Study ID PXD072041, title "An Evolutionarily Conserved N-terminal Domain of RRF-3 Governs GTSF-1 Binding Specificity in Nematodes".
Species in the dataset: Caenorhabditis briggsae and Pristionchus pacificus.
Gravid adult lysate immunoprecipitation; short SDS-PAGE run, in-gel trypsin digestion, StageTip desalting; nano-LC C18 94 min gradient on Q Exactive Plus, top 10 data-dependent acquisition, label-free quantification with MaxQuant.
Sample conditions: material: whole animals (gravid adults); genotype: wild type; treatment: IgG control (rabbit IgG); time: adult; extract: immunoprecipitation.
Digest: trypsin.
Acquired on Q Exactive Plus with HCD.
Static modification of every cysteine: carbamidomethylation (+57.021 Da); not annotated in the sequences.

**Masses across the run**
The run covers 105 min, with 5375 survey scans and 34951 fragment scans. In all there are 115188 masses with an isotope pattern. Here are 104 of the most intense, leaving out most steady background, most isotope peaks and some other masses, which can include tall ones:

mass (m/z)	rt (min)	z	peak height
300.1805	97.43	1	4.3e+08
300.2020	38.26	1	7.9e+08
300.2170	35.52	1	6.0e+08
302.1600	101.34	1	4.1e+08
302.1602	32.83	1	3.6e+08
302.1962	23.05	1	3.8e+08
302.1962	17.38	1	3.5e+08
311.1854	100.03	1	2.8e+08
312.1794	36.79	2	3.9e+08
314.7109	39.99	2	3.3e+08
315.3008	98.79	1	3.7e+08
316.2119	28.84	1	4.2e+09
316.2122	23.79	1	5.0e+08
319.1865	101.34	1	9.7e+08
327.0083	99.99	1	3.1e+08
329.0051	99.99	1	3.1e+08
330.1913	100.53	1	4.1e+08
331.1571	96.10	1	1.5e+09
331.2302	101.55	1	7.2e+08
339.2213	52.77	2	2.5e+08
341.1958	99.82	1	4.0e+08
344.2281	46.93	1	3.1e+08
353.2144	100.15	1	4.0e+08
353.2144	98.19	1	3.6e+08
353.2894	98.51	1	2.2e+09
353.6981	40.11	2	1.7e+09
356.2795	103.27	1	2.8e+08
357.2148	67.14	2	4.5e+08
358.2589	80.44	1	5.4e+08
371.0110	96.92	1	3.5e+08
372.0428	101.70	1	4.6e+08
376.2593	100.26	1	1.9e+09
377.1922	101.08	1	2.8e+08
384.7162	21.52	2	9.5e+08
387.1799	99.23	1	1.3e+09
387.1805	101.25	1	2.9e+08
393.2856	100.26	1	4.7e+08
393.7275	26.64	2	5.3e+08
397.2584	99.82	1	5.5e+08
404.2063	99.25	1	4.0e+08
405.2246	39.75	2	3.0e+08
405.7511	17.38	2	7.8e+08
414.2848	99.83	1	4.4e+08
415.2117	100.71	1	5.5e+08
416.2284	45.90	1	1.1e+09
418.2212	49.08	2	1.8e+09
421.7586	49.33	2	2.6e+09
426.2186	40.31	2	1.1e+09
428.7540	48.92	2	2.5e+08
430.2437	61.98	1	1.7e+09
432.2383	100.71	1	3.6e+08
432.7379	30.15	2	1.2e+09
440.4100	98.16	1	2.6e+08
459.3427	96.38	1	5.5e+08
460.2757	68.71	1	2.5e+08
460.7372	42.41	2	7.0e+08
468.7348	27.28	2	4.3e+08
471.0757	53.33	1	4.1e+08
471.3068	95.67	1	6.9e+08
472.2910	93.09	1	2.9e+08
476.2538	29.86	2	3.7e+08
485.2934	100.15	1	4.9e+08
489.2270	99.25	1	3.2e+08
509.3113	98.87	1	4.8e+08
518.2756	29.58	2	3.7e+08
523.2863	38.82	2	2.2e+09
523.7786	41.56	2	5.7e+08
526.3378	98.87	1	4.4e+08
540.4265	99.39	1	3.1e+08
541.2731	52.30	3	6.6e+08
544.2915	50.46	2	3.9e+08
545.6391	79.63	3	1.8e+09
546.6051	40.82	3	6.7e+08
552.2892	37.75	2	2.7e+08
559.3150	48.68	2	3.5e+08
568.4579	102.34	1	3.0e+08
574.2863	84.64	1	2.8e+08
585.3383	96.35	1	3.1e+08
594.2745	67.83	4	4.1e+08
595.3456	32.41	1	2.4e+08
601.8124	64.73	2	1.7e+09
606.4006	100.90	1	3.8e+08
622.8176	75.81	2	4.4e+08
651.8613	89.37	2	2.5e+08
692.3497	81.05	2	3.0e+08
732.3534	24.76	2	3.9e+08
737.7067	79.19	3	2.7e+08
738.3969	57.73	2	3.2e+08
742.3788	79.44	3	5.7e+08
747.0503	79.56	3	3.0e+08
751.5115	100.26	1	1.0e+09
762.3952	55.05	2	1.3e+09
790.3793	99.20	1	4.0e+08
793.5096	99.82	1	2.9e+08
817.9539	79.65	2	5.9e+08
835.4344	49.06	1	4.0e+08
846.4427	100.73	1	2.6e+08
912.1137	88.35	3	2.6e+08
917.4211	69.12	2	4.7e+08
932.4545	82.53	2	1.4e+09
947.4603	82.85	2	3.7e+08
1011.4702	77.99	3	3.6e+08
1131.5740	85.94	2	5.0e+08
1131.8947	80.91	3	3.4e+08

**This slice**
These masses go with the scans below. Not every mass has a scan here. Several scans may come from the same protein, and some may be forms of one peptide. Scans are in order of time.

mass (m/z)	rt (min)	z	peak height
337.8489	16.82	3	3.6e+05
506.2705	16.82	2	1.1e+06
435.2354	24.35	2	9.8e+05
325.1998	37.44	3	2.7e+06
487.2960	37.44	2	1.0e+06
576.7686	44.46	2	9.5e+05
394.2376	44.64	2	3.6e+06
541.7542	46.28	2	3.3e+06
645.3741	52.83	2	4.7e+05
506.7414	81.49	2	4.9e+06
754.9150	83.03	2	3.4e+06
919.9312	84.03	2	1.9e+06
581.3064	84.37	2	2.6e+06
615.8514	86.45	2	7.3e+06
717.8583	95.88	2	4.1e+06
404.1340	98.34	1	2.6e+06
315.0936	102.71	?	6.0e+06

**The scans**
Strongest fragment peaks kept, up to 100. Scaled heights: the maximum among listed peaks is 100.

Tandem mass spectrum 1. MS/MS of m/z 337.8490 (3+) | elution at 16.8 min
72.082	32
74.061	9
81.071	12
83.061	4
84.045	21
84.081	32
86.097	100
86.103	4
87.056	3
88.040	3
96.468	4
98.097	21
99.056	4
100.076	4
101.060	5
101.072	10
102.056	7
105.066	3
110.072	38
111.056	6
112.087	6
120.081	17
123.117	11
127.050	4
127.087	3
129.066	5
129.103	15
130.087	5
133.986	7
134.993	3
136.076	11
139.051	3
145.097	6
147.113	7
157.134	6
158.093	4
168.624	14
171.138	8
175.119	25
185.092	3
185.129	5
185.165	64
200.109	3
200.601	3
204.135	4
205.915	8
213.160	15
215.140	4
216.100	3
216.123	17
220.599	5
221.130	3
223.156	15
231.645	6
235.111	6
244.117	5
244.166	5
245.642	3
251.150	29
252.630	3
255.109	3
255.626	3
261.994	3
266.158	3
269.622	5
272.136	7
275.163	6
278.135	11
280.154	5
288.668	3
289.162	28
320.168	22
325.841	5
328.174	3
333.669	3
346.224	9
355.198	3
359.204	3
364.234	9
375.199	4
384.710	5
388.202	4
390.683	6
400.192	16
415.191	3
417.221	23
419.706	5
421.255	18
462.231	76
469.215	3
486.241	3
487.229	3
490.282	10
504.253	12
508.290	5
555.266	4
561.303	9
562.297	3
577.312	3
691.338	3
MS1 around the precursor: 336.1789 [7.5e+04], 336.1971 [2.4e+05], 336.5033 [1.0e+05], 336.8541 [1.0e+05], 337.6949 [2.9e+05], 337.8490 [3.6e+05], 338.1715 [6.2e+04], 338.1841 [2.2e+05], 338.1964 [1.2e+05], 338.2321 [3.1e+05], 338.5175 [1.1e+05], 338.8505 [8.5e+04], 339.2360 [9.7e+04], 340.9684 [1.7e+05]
Candidate: HLLGSSQNR (99%)
Peak assignments:
86.10	immonium L/I
110.07	immonium H
251.15	b2
289.16	y2
175.12	y1
417.22	y3
84.05	immonium Q-NH3
421.26	b4
400.19	y3-NH3
223.16	a2
504.25	y4
490.28	b5-H2O
101.07	immonium Q
346.22	b3-H2O
364.23	b3
272.14	y2-NH3
112.09	immonium R-NH3
244.12	y4-NH3 2+
508.29	b5
158.09	y1-NH3
487.23	y4-NH3
245.64	b5-H2O 2+
486.24	y4-H2O
252.63	y4 2+
87.06	immonium N
200.60	y3-NH3 2+
577.31	b6-H2O

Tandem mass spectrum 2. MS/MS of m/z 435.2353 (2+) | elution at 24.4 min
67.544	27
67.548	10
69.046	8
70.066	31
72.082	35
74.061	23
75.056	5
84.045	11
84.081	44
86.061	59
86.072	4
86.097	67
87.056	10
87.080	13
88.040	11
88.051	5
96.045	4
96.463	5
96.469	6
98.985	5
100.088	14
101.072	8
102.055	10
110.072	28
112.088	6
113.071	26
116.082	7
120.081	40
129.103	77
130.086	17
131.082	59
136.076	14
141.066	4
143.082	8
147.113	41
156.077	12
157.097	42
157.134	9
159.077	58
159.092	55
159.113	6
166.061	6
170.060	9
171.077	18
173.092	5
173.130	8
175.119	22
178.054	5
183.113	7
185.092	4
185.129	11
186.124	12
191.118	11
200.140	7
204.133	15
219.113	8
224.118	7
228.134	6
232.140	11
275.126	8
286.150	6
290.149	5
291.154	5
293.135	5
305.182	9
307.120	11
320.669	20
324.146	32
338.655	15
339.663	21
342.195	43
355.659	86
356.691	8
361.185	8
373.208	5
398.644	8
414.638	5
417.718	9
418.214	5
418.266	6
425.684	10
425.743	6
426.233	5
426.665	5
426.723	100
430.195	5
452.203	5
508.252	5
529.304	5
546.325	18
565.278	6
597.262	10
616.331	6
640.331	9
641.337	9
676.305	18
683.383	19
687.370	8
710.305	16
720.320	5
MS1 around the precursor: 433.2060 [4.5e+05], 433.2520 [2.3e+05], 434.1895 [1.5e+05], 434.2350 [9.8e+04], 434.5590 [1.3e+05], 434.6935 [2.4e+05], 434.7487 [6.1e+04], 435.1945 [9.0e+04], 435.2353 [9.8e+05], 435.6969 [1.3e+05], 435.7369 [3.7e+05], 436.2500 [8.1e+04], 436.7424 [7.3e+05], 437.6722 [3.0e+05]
Candidate: WHQLTGK (99%)
Peak assignments:
426.72	precursor-NH3 2+
129.10	y1-H2O
86.10	immonium L/I
159.09	immonium W
84.08	immonium K-NH3
342.20	y6 2+
147.11	y1
324.15	b2
110.07	immonium H
74.06	immonium T
683.38	y6
546.33	y5
130.09	y1-NH3
204.13	y2
186.12	y2-H2O
84.05	immonium Q-NH3
305.18	y3
101.07	immonium Q
418.27	y4
452.20	b3
426.23	precursor-H2O 2+

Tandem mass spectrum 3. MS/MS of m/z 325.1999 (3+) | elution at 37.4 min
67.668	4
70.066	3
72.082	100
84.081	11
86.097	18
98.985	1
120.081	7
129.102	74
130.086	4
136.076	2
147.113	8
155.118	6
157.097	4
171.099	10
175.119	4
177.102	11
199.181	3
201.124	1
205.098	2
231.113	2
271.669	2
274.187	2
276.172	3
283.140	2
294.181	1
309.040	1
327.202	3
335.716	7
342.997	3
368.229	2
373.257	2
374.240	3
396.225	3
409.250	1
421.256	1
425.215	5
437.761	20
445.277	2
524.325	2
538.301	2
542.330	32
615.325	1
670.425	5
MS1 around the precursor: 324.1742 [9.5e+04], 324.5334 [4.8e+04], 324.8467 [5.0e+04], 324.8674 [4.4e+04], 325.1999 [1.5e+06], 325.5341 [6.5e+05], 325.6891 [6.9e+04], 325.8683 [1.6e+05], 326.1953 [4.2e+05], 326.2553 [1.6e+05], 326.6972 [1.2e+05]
Candidate: VGFKPAGGIK (99%)
Peak assignments:
72.08	immonium V
129.10	a2
542.33	y6
437.76	y9 2+
86.10	immonium L/I
84.08	immonium K-NH3
177.10	internal GF-CO
147.11	y1
335.72	y7 2+
120.08	immonium F
670.43	y7
157.10	b2
130.09	y1-NH3
396.23	internal PAGGI
70.07	immonium P
276.17	a3
327.20	y7-NH3 2+
374.24	y4
283.14	internal PAGG
205.10	internal GF
445.28	y5
271.67	y6 2+
409.25	y8 2+

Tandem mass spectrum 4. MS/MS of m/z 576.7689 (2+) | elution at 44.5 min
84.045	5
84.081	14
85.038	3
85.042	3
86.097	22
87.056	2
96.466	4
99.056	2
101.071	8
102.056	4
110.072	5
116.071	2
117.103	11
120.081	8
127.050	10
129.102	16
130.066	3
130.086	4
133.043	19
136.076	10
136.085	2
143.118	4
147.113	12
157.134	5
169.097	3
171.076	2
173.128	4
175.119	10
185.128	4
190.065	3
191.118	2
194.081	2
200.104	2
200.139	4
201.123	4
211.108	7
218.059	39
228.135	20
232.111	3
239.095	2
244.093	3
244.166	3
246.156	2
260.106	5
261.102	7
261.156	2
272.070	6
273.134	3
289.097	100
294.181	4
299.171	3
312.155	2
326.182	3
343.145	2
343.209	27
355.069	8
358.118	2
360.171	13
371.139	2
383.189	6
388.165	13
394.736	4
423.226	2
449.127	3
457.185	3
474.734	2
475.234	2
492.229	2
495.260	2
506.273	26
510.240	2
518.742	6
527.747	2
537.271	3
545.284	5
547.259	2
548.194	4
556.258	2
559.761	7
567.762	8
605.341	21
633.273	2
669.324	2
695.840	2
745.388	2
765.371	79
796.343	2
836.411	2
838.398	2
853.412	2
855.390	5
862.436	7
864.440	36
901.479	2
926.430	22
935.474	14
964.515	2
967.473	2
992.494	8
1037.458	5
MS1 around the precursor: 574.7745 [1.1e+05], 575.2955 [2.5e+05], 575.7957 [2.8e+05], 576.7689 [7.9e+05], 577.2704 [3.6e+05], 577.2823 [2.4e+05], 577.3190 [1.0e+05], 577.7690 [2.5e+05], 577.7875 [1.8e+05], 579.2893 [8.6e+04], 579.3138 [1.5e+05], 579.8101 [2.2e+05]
Candidate: CGAVCVYPAR (99%)
Peak assignments:
289.10	b3
765.37	y6
218.06	b2
864.44	y7
343.21	y3
506.27	y4
605.34	y5
228.14	internal GAV
133.04	a1
935.47	y8
360.17	a4
388.17	b4
136.08	immonium Y
175.12	y1
567.76	precursor-H2O 2+
992.49	y9
261.10	a3
383.19	y6 2+
260.11	internal VC
548.19	b5
190.07	a2
326.18	y3-NH3
169.10	internal PA
232.11	internal VC-CO
246.16	y2

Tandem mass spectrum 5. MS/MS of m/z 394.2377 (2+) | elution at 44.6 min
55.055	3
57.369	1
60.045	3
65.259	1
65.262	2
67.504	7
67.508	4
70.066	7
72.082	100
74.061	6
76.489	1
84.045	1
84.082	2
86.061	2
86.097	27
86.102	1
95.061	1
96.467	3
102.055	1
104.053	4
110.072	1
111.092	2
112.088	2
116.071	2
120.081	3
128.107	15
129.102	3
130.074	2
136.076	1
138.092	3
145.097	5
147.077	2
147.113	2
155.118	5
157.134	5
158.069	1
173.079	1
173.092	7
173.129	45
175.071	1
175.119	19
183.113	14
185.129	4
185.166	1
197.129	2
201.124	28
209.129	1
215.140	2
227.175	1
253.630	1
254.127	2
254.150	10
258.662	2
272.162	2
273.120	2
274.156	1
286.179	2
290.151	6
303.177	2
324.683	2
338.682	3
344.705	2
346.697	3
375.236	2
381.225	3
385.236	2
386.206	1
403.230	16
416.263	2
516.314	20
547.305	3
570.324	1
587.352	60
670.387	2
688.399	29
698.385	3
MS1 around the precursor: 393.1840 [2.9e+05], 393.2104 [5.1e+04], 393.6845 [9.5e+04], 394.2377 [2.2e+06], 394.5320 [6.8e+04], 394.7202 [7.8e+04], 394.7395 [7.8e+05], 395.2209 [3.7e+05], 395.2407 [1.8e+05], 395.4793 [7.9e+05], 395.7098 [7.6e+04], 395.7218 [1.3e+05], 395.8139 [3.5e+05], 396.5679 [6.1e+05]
Candidate: VTALLDR (90%)
Peak assignments:
72.08	immonium V
587.35	y5
173.13	a2
688.40	y6
201.12	b2
86.10	immonium L/I
516.31	y4
175.12	y1
403.23	y3
183.11	b2-H2O
254.15	b3-H2O
173.09	internal TA
74.06	immonium T
145.10	internal TA-CO
157.13	internal AL-CO
185.13	internal AL
272.16	b3
670.39	y6-H2O
385.24	precursor-H2O 2+
344.71	y6 2+
112.09	immonium R-NH3
273.12	y2-NH3
258.66	y4 2+
286.18	internal TAL
570.32	y5-NH3
386.21	y3-NH3
227.18	internal LL

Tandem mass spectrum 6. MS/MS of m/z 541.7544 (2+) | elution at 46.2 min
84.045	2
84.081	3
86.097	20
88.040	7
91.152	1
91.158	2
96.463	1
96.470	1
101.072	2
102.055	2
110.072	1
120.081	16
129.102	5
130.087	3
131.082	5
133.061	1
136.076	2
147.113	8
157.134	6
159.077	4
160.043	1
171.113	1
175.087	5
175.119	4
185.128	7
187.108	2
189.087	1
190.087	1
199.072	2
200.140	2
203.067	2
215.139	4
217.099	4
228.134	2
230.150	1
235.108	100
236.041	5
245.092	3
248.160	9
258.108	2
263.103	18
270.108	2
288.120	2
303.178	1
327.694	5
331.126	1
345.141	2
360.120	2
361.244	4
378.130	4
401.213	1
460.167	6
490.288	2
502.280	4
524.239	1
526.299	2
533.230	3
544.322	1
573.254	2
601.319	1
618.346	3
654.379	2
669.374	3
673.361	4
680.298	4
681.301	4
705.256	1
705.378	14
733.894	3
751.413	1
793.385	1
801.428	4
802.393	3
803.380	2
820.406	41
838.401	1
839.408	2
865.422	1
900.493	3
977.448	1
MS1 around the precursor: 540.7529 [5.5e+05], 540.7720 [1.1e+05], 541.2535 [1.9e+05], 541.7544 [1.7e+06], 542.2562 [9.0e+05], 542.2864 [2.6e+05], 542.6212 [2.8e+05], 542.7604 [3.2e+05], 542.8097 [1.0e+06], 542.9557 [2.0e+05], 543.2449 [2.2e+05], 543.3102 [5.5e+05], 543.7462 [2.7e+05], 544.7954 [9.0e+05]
Candidate: DFDSQEITK (99%)
Peak assignments:
235.11	a2
820.41	y7
86.10	immonium L/I
263.10	b2
120.08	immonium F
705.38	y6
248.16	y2
147.11	y1
88.04	a1
460.17	internal DSQE
129.10	y1-H2O
378.13	b3
215.14	internal IT
361.24	y3
802.39	y7-H2O
130.09	y1-NH3
245.09	b2-H2O
618.35	y5
84.08	immonium K-NH3
490.29	y4
803.38	y7-NH3
102.06	immonium E
101.07	immonium Q
345.14	internal SQE
258.11	internal QE
360.12	b3-H2O
203.07	internal DS
84.05	immonium E-H2O
601.32	y5-NH3
230.15	y2-H2O
331.13	internal DSQ
Likely interfering peptide: ESALFENDR [z=2] - y1 175.12, b3 288.12, y4 533.23, y5 680.30, y6 793.39

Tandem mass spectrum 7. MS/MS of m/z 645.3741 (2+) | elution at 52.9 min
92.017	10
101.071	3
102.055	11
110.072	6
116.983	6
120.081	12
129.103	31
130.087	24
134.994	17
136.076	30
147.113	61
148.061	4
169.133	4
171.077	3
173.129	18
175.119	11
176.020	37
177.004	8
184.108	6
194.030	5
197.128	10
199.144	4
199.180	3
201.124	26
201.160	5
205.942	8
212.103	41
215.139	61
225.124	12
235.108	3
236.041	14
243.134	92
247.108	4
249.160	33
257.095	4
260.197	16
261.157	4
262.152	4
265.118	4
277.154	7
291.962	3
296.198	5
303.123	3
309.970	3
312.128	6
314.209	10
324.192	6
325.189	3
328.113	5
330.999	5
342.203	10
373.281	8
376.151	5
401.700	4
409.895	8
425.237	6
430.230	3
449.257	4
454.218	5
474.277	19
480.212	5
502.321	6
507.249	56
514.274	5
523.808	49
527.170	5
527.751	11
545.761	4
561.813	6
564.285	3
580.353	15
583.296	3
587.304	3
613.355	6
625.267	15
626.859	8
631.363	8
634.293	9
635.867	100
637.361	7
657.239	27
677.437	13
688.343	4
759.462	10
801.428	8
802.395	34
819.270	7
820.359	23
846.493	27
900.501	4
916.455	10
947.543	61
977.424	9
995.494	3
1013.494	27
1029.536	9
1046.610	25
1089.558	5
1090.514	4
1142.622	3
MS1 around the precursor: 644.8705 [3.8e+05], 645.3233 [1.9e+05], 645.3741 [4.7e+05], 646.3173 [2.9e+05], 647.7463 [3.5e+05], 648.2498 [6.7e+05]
Candidate: ELVTSKEELLK picked at isotope +1 (99%)
Peak assignments:
635.87	precursor-H2O 2+
243.13	b2
147.11	y1
215.14	a2
947.54	y8
523.81	y9 2+
129.10	y1-H2O
846.49	y7
201.12	internal VT
1046.61	y9
130.09	y1-NH3
474.28	y8 2+
173.13	internal VT-CO
260.20	y2
580.35	y10 2+
225.12	b2-H2O
102.06	a1
314.21	a3
916.46	b8
342.20	b3
759.46	y6
373.28	y3
631.36	y5
613.36	y5-H2O
425.24	b4-H2O
324.19	b3-H2O
502.32	y4
1142.62	b10

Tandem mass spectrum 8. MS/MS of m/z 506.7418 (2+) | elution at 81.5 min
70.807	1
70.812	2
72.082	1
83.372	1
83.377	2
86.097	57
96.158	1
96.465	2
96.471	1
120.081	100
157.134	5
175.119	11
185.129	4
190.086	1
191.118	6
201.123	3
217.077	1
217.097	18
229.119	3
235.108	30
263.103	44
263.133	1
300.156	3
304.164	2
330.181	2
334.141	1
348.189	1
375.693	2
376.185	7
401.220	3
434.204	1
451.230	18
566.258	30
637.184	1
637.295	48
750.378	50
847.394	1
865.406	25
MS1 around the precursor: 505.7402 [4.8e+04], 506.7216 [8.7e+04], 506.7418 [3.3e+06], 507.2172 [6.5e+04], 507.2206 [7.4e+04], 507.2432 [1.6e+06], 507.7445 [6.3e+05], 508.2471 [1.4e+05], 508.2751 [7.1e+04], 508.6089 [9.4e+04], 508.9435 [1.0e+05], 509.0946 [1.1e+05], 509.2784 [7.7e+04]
Candidate: FDLADFER (99%)
Peak assignments:
120.08	immonium F
86.10	immonium L/I
750.38	y6
637.30	y5
263.10	b2
235.11	a2
566.26	y4
865.41	y7
451.23	y3
175.12	y1
376.19	b3
157.13	internal LA-CO
185.13	internal LA
201.12	internal DL-CO
300.16	internal DLA
229.12	internal DL
375.69	y6 2+
304.16	y2
348.19	a3
434.20	y3-NH3
334.14	internal ADF
847.39	y7-H2O

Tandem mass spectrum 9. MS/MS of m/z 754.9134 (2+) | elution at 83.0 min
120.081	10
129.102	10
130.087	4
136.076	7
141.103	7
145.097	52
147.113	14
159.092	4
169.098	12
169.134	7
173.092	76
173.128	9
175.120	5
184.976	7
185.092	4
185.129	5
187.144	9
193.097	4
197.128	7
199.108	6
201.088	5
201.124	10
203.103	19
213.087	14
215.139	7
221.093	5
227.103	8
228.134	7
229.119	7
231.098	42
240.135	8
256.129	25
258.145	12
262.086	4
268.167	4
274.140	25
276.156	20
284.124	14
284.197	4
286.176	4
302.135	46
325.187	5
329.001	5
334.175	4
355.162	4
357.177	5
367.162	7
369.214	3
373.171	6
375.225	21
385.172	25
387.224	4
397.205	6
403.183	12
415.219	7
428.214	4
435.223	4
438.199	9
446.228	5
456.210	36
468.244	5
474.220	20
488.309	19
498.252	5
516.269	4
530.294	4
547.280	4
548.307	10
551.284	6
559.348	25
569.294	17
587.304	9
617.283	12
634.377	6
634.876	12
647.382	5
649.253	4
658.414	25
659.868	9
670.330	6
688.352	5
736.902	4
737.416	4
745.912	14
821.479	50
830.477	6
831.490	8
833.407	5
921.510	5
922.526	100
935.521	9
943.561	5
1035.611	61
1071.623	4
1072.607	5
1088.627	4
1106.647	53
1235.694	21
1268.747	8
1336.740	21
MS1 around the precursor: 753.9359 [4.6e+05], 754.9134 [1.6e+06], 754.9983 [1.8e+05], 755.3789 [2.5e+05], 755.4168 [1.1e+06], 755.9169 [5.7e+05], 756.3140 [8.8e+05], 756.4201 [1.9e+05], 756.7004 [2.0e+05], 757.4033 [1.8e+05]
Candidate: TATEALTYVALVEK (99%)
Peak assignments:
922.53	y8
173.09	b2
1035.61	y9
1106.65	y10
145.10	a2
821.48	y7
302.14	internal ATE
231.10	internal TE
456.21	b5-H2O
559.35	y5
658.41	y6
385.17	b4-H2O
274.14	b3
256.13	b3-H2O
1336.74	y12
1235.69	y11
375.23	y3
276.16	y2
474.22	b5
203.10	internal TE-CO
488.31	y4
569.29	b6-H2O
745.91	precursor-H2O 2+
284.12	internal ATE-H2O
213.09	internal TE-H2O
147.11	y1
258.15	y2-H2O
403.18	b4
201.12	internal VE-CO
129.10	y1-H2O
587.30	b6
187.14	internal LT-CO
659.87	y12-H2O 2+
136.08	immonium Y
215.14	internal LT
197.13	internal LT-H2O
415.22	internal TEAL
229.12	internal VE
373.17	internal ATEA
446.23	a5
201.09	internal EA
688.35	b7
185.13	internal AL
833.41	b8-H2O
130.09	y1-NH3
1088.63	y10-H2O
268.17	internal ALT-H2O
286.18	internal ALT
334.18	internal YVA
284.20	internal VAL
435.22	internal TYVA

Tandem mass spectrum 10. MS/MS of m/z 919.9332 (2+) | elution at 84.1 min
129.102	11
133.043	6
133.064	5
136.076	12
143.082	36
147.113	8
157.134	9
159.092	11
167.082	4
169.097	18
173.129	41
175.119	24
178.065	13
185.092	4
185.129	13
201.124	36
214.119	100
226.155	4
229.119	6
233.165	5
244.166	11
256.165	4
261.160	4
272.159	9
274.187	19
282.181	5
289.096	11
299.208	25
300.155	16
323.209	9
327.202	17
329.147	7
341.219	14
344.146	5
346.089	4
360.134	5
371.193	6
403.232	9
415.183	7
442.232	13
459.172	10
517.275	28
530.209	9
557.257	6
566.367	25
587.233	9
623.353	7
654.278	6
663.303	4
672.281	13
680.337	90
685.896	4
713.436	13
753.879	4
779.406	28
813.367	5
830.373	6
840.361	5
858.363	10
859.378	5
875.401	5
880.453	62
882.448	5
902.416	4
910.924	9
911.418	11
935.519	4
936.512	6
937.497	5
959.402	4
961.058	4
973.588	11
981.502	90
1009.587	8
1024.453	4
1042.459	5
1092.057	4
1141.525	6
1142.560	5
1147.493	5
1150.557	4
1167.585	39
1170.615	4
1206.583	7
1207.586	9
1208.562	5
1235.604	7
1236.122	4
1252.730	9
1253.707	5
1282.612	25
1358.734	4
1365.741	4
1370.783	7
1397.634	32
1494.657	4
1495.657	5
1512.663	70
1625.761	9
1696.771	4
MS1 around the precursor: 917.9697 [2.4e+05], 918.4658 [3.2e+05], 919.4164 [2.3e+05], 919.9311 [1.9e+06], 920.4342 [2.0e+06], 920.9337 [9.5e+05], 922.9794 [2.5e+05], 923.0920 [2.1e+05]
Candidate: AAALDDDWTTVYNEVR (99%)
Peak assignments:
214.12	b3
680.34	y5
981.50	y8
1512.66	y12
880.45	y7
173.13	internal TV-CO
1167.59	y9
143.08	b2
201.12	internal TV
1397.63	y11
779.41	y6
517.28	y4
1282.61	y10
299.21	a4
175.12	y1
274.19	y2
327.20	b4
300.16	internal ALD
672.28	b7
442.23	b5
185.13	internal AL
136.08	immonium Y
159.09	immonium W
911.42	precursor-NH3 2+
459.17	internal LDDD
858.36	b8
157.13	internal AL-CO
910.92	precursor-H2O 2+
403.23	y3
415.18	internal ALDD
830.37	a8
557.26	b6
1141.53	b11-H2O
229.12	internal LD
371.19	internal AALD
654.28	b7-H2O
1495.66	y12-H2O iso1
875.40	y15-H2O 2+
840.36	b8-H2O
344.15	internal LDD
1150.56	y9-NH3
1494.66	y12-H2O
346.09	internal DDD
256.17	internal AAL
1696.77	y14

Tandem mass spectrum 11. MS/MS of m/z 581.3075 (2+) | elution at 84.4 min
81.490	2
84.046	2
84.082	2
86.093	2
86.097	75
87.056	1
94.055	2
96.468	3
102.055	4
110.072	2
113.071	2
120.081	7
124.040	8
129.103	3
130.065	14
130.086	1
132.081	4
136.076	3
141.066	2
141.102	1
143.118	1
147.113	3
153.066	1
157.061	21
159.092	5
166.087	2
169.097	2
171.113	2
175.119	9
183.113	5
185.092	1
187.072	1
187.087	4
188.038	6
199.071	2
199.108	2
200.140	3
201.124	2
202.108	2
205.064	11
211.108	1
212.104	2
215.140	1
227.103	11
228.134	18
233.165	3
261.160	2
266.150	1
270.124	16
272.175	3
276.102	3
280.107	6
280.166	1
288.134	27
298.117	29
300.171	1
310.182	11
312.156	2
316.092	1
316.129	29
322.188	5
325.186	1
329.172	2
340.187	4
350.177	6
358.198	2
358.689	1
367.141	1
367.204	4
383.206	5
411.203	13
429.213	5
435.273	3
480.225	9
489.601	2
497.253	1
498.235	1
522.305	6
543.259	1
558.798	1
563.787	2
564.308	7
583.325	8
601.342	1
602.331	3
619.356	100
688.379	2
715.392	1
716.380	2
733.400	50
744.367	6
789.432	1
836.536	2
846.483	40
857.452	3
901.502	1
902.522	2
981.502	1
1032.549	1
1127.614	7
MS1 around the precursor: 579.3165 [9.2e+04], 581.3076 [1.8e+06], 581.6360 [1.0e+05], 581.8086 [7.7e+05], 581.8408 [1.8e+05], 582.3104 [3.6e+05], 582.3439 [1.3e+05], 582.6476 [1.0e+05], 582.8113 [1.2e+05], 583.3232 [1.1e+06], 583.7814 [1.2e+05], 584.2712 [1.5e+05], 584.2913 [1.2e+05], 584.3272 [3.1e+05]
Candidate: EWLNPSLFR (99%)
Peak assignments:
619.36	y5
86.10	immonium L/I
733.40	y6
846.48	y7
298.12	b2-H2O
316.13	b2
288.13	a2
228.13	internal LN
411.20	b3-H2O
310.18	y5 2+
175.12	y1
120.08	immonium F
522.31	y4
322.19	y2
183.11	internal SL-H2O
159.09	immonium W
429.21	b3
102.06	a1
367.20	y6 2+
200.14	internal LN-CO
602.33	y5-NH3
233.17	internal LF-CO
435.27	y3
272.18	internal WL-CO
201.12	internal SL
212.10	internal NP
261.16	internal LF
716.38	y6-NH3
358.20	y6-H2O 2+
84.05	immonium E-H2O
325.19	internal LNP
715.39	y6-H2O
185.09	internal PS
601.34	y5-H2O
87.06	immonium N
358.69	y6-NH3 2+
300.17	internal WL
543.26	b4

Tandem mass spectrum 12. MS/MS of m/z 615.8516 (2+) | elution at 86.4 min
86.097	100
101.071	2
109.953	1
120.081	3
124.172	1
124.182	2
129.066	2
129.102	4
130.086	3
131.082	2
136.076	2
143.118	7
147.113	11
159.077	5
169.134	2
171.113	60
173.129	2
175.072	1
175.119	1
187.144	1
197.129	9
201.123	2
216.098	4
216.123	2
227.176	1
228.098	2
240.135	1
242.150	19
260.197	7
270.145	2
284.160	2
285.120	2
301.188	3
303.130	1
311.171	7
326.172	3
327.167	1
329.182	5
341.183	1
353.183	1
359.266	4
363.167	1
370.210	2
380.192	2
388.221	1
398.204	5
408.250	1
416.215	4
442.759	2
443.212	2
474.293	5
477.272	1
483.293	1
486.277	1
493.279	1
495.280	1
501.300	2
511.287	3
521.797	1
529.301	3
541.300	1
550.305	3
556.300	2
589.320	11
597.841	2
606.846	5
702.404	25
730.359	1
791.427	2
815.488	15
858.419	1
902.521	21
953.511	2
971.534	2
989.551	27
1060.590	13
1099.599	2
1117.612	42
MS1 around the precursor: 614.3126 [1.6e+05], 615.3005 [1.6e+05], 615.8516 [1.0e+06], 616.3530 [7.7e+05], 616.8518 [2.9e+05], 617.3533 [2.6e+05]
Candidate: IGASSLLDDVLK (99%)
Peak assignments:
86.10	immonium L/I
171.11	b2
1117.61	y11
989.55	y9
702.40	y6
902.52	y8
242.15	b3
815.49	y7
1060.59	y10
589.32	y5
147.11	y1
143.12	a2
260.20	y2
311.17	b4-H2O
159.08	internal AS
474.29	y4
606.85	precursor-H2O 2+
398.20	b5-H2O
329.18	b4
216.10	internal GAS
359.27	y3
129.10	y1-H2O
416.22	b5
130.09	y1-NH3
529.30	b6
301.19	a4
511.29	b6-H2O
550.31	y11-H2O 2+
201.12	internal SL
129.07	internal GA
971.53	y9-H2O
443.21	internal LDDV
1099.60	y11-H2O
173.13	internal SL-CO
131.08	internal AS-CO
101.07	internal GA-CO
442.76	y8-H2O 2+
501.30	a6
495.28	y9 2+
388.22	a5
521.80	y10-H2O 2+
486.28	y9-H2O 2+
175.07	internal SS
303.13	internal GASS
227.18	internal LL
408.25	y7 2+

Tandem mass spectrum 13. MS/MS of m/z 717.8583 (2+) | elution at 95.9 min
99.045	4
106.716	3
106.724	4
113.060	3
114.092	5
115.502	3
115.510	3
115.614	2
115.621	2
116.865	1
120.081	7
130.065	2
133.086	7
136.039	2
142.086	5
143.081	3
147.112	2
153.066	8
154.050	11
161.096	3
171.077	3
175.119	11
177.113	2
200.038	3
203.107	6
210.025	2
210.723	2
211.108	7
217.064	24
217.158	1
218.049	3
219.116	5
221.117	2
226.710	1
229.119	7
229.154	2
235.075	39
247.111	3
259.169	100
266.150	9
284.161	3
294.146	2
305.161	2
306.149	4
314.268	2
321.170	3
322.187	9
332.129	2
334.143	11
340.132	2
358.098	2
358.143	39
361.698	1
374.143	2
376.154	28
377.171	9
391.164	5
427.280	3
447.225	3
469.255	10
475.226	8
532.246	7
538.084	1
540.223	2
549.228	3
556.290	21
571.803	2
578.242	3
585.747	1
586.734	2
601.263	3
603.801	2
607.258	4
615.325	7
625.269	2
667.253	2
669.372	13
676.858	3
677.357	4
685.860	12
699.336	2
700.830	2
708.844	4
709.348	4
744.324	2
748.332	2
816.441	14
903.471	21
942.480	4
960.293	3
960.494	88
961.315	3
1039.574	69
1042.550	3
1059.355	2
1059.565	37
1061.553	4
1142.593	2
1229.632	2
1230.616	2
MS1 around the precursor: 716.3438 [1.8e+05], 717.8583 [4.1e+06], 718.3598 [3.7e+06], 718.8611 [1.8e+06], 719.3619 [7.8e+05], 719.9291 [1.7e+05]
Candidate: (+42.01)-VSM(+15.99)VGSFLSFFR (99%)
Peak assignments:
960.49	y8
358.14	b3-H2O
235.08	internal SM(+15.99)
1059.57	y9
376.15	b3
217.06	internal SM(+15.99)-H2O
556.29	y4
903.47	y7
816.44	y6
669.37	y5
685.86	precursor-CH4SO 2+
334.14	internal SM(+15.99)V
175.12	y1
469.26	y3
322.19	y2
475.23	b4
532.25	b5
211.11	b2-H2O
120.08	immonium F
229.12	b2
114.09	a1
219.12	internal M(+15.99)V-CO
142.09	b1
391.16	internal SM(+15.99)VG
709.35	precursor-NH3 2+
708.84	precursor-H2O 2+
942.48	y8-H2O
601.26	b6-H2O
447.23	a4
247.11	internal M(+15.99)V
571.80	y10-CH4SO 2+
603.80	y10 2+
1142.59	y10-CH4SO
748.33	b7-H2O
1229.63	y11-CH4SO
305.16	y2-NH3

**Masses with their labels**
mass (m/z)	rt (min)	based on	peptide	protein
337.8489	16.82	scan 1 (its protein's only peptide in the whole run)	HLLGSSQNR	nd1 (rests on one peptide)
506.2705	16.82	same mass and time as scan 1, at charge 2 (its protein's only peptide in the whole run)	HLLGSSQNR	nd1 (rests on one peptide)
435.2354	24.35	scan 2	WHQLTGK	deoxyribose-phosphate aldolase (A0A2A6B3S2)
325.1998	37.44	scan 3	VGFKPAGGIK	deoxyribose-phosphate aldolase (A0A2A6B3S2)
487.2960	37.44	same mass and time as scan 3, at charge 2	VGFKPAGGIK	deoxyribose-phosphate aldolase (A0A2A6B3S2)
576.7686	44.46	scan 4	CGAVCVYPAR	deoxyribose-phosphate aldolase (A0A2A6B3S2)
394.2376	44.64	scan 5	VTALLDR	deoxyribose-phosphate aldolase (A0A2A6B3S2)
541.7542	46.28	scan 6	DFDSQEITK	deoxyribose-phosphate aldolase (A0A2A6B3S2)
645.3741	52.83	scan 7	ELVTSKEELLK picked at isotope +1	deoxyribose-phosphate aldolase (A0A2A6B3S2)
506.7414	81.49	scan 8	FDLADFER	deoxyribose-phosphate aldolase (A0A2A6B3S2)
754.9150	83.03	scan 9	TATEALTYVALVEK	deoxyribose-phosphate aldolase (A0A2A6B3S2)
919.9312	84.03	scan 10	AAALDDDWTTVYNEVR	deoxyribose-phosphate aldolase (A0A2A6B3S2)
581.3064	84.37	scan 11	EWLNPSLFR	deoxyribose-phosphate aldolase (A0A2A6B3S2)
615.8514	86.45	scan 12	IGASSLLDDVLK	deoxyribose-phosphate aldolase (A0A2A6B3S2)
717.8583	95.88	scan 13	(+42.01)-VSM(+15.99)VGSFLSFFR	deoxyribose-phosphate aldolase (A0A2A6B3S2)
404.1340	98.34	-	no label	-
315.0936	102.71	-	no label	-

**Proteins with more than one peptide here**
- Scans 2, 3, 4, 5, 6, 7, 8, 9, 10, 11, 12 and 13: 12 peptides of deoxyribose-phosphate aldolase (WBGene00099646, A0A2A6B3S2, Pristionchus pacificus). These scans cover residues 2-13, 19-26, 31-39, 50-60, 79-85, 98-107, 163-178, 245-251, 253-276 and 281-301 of its 303 residues.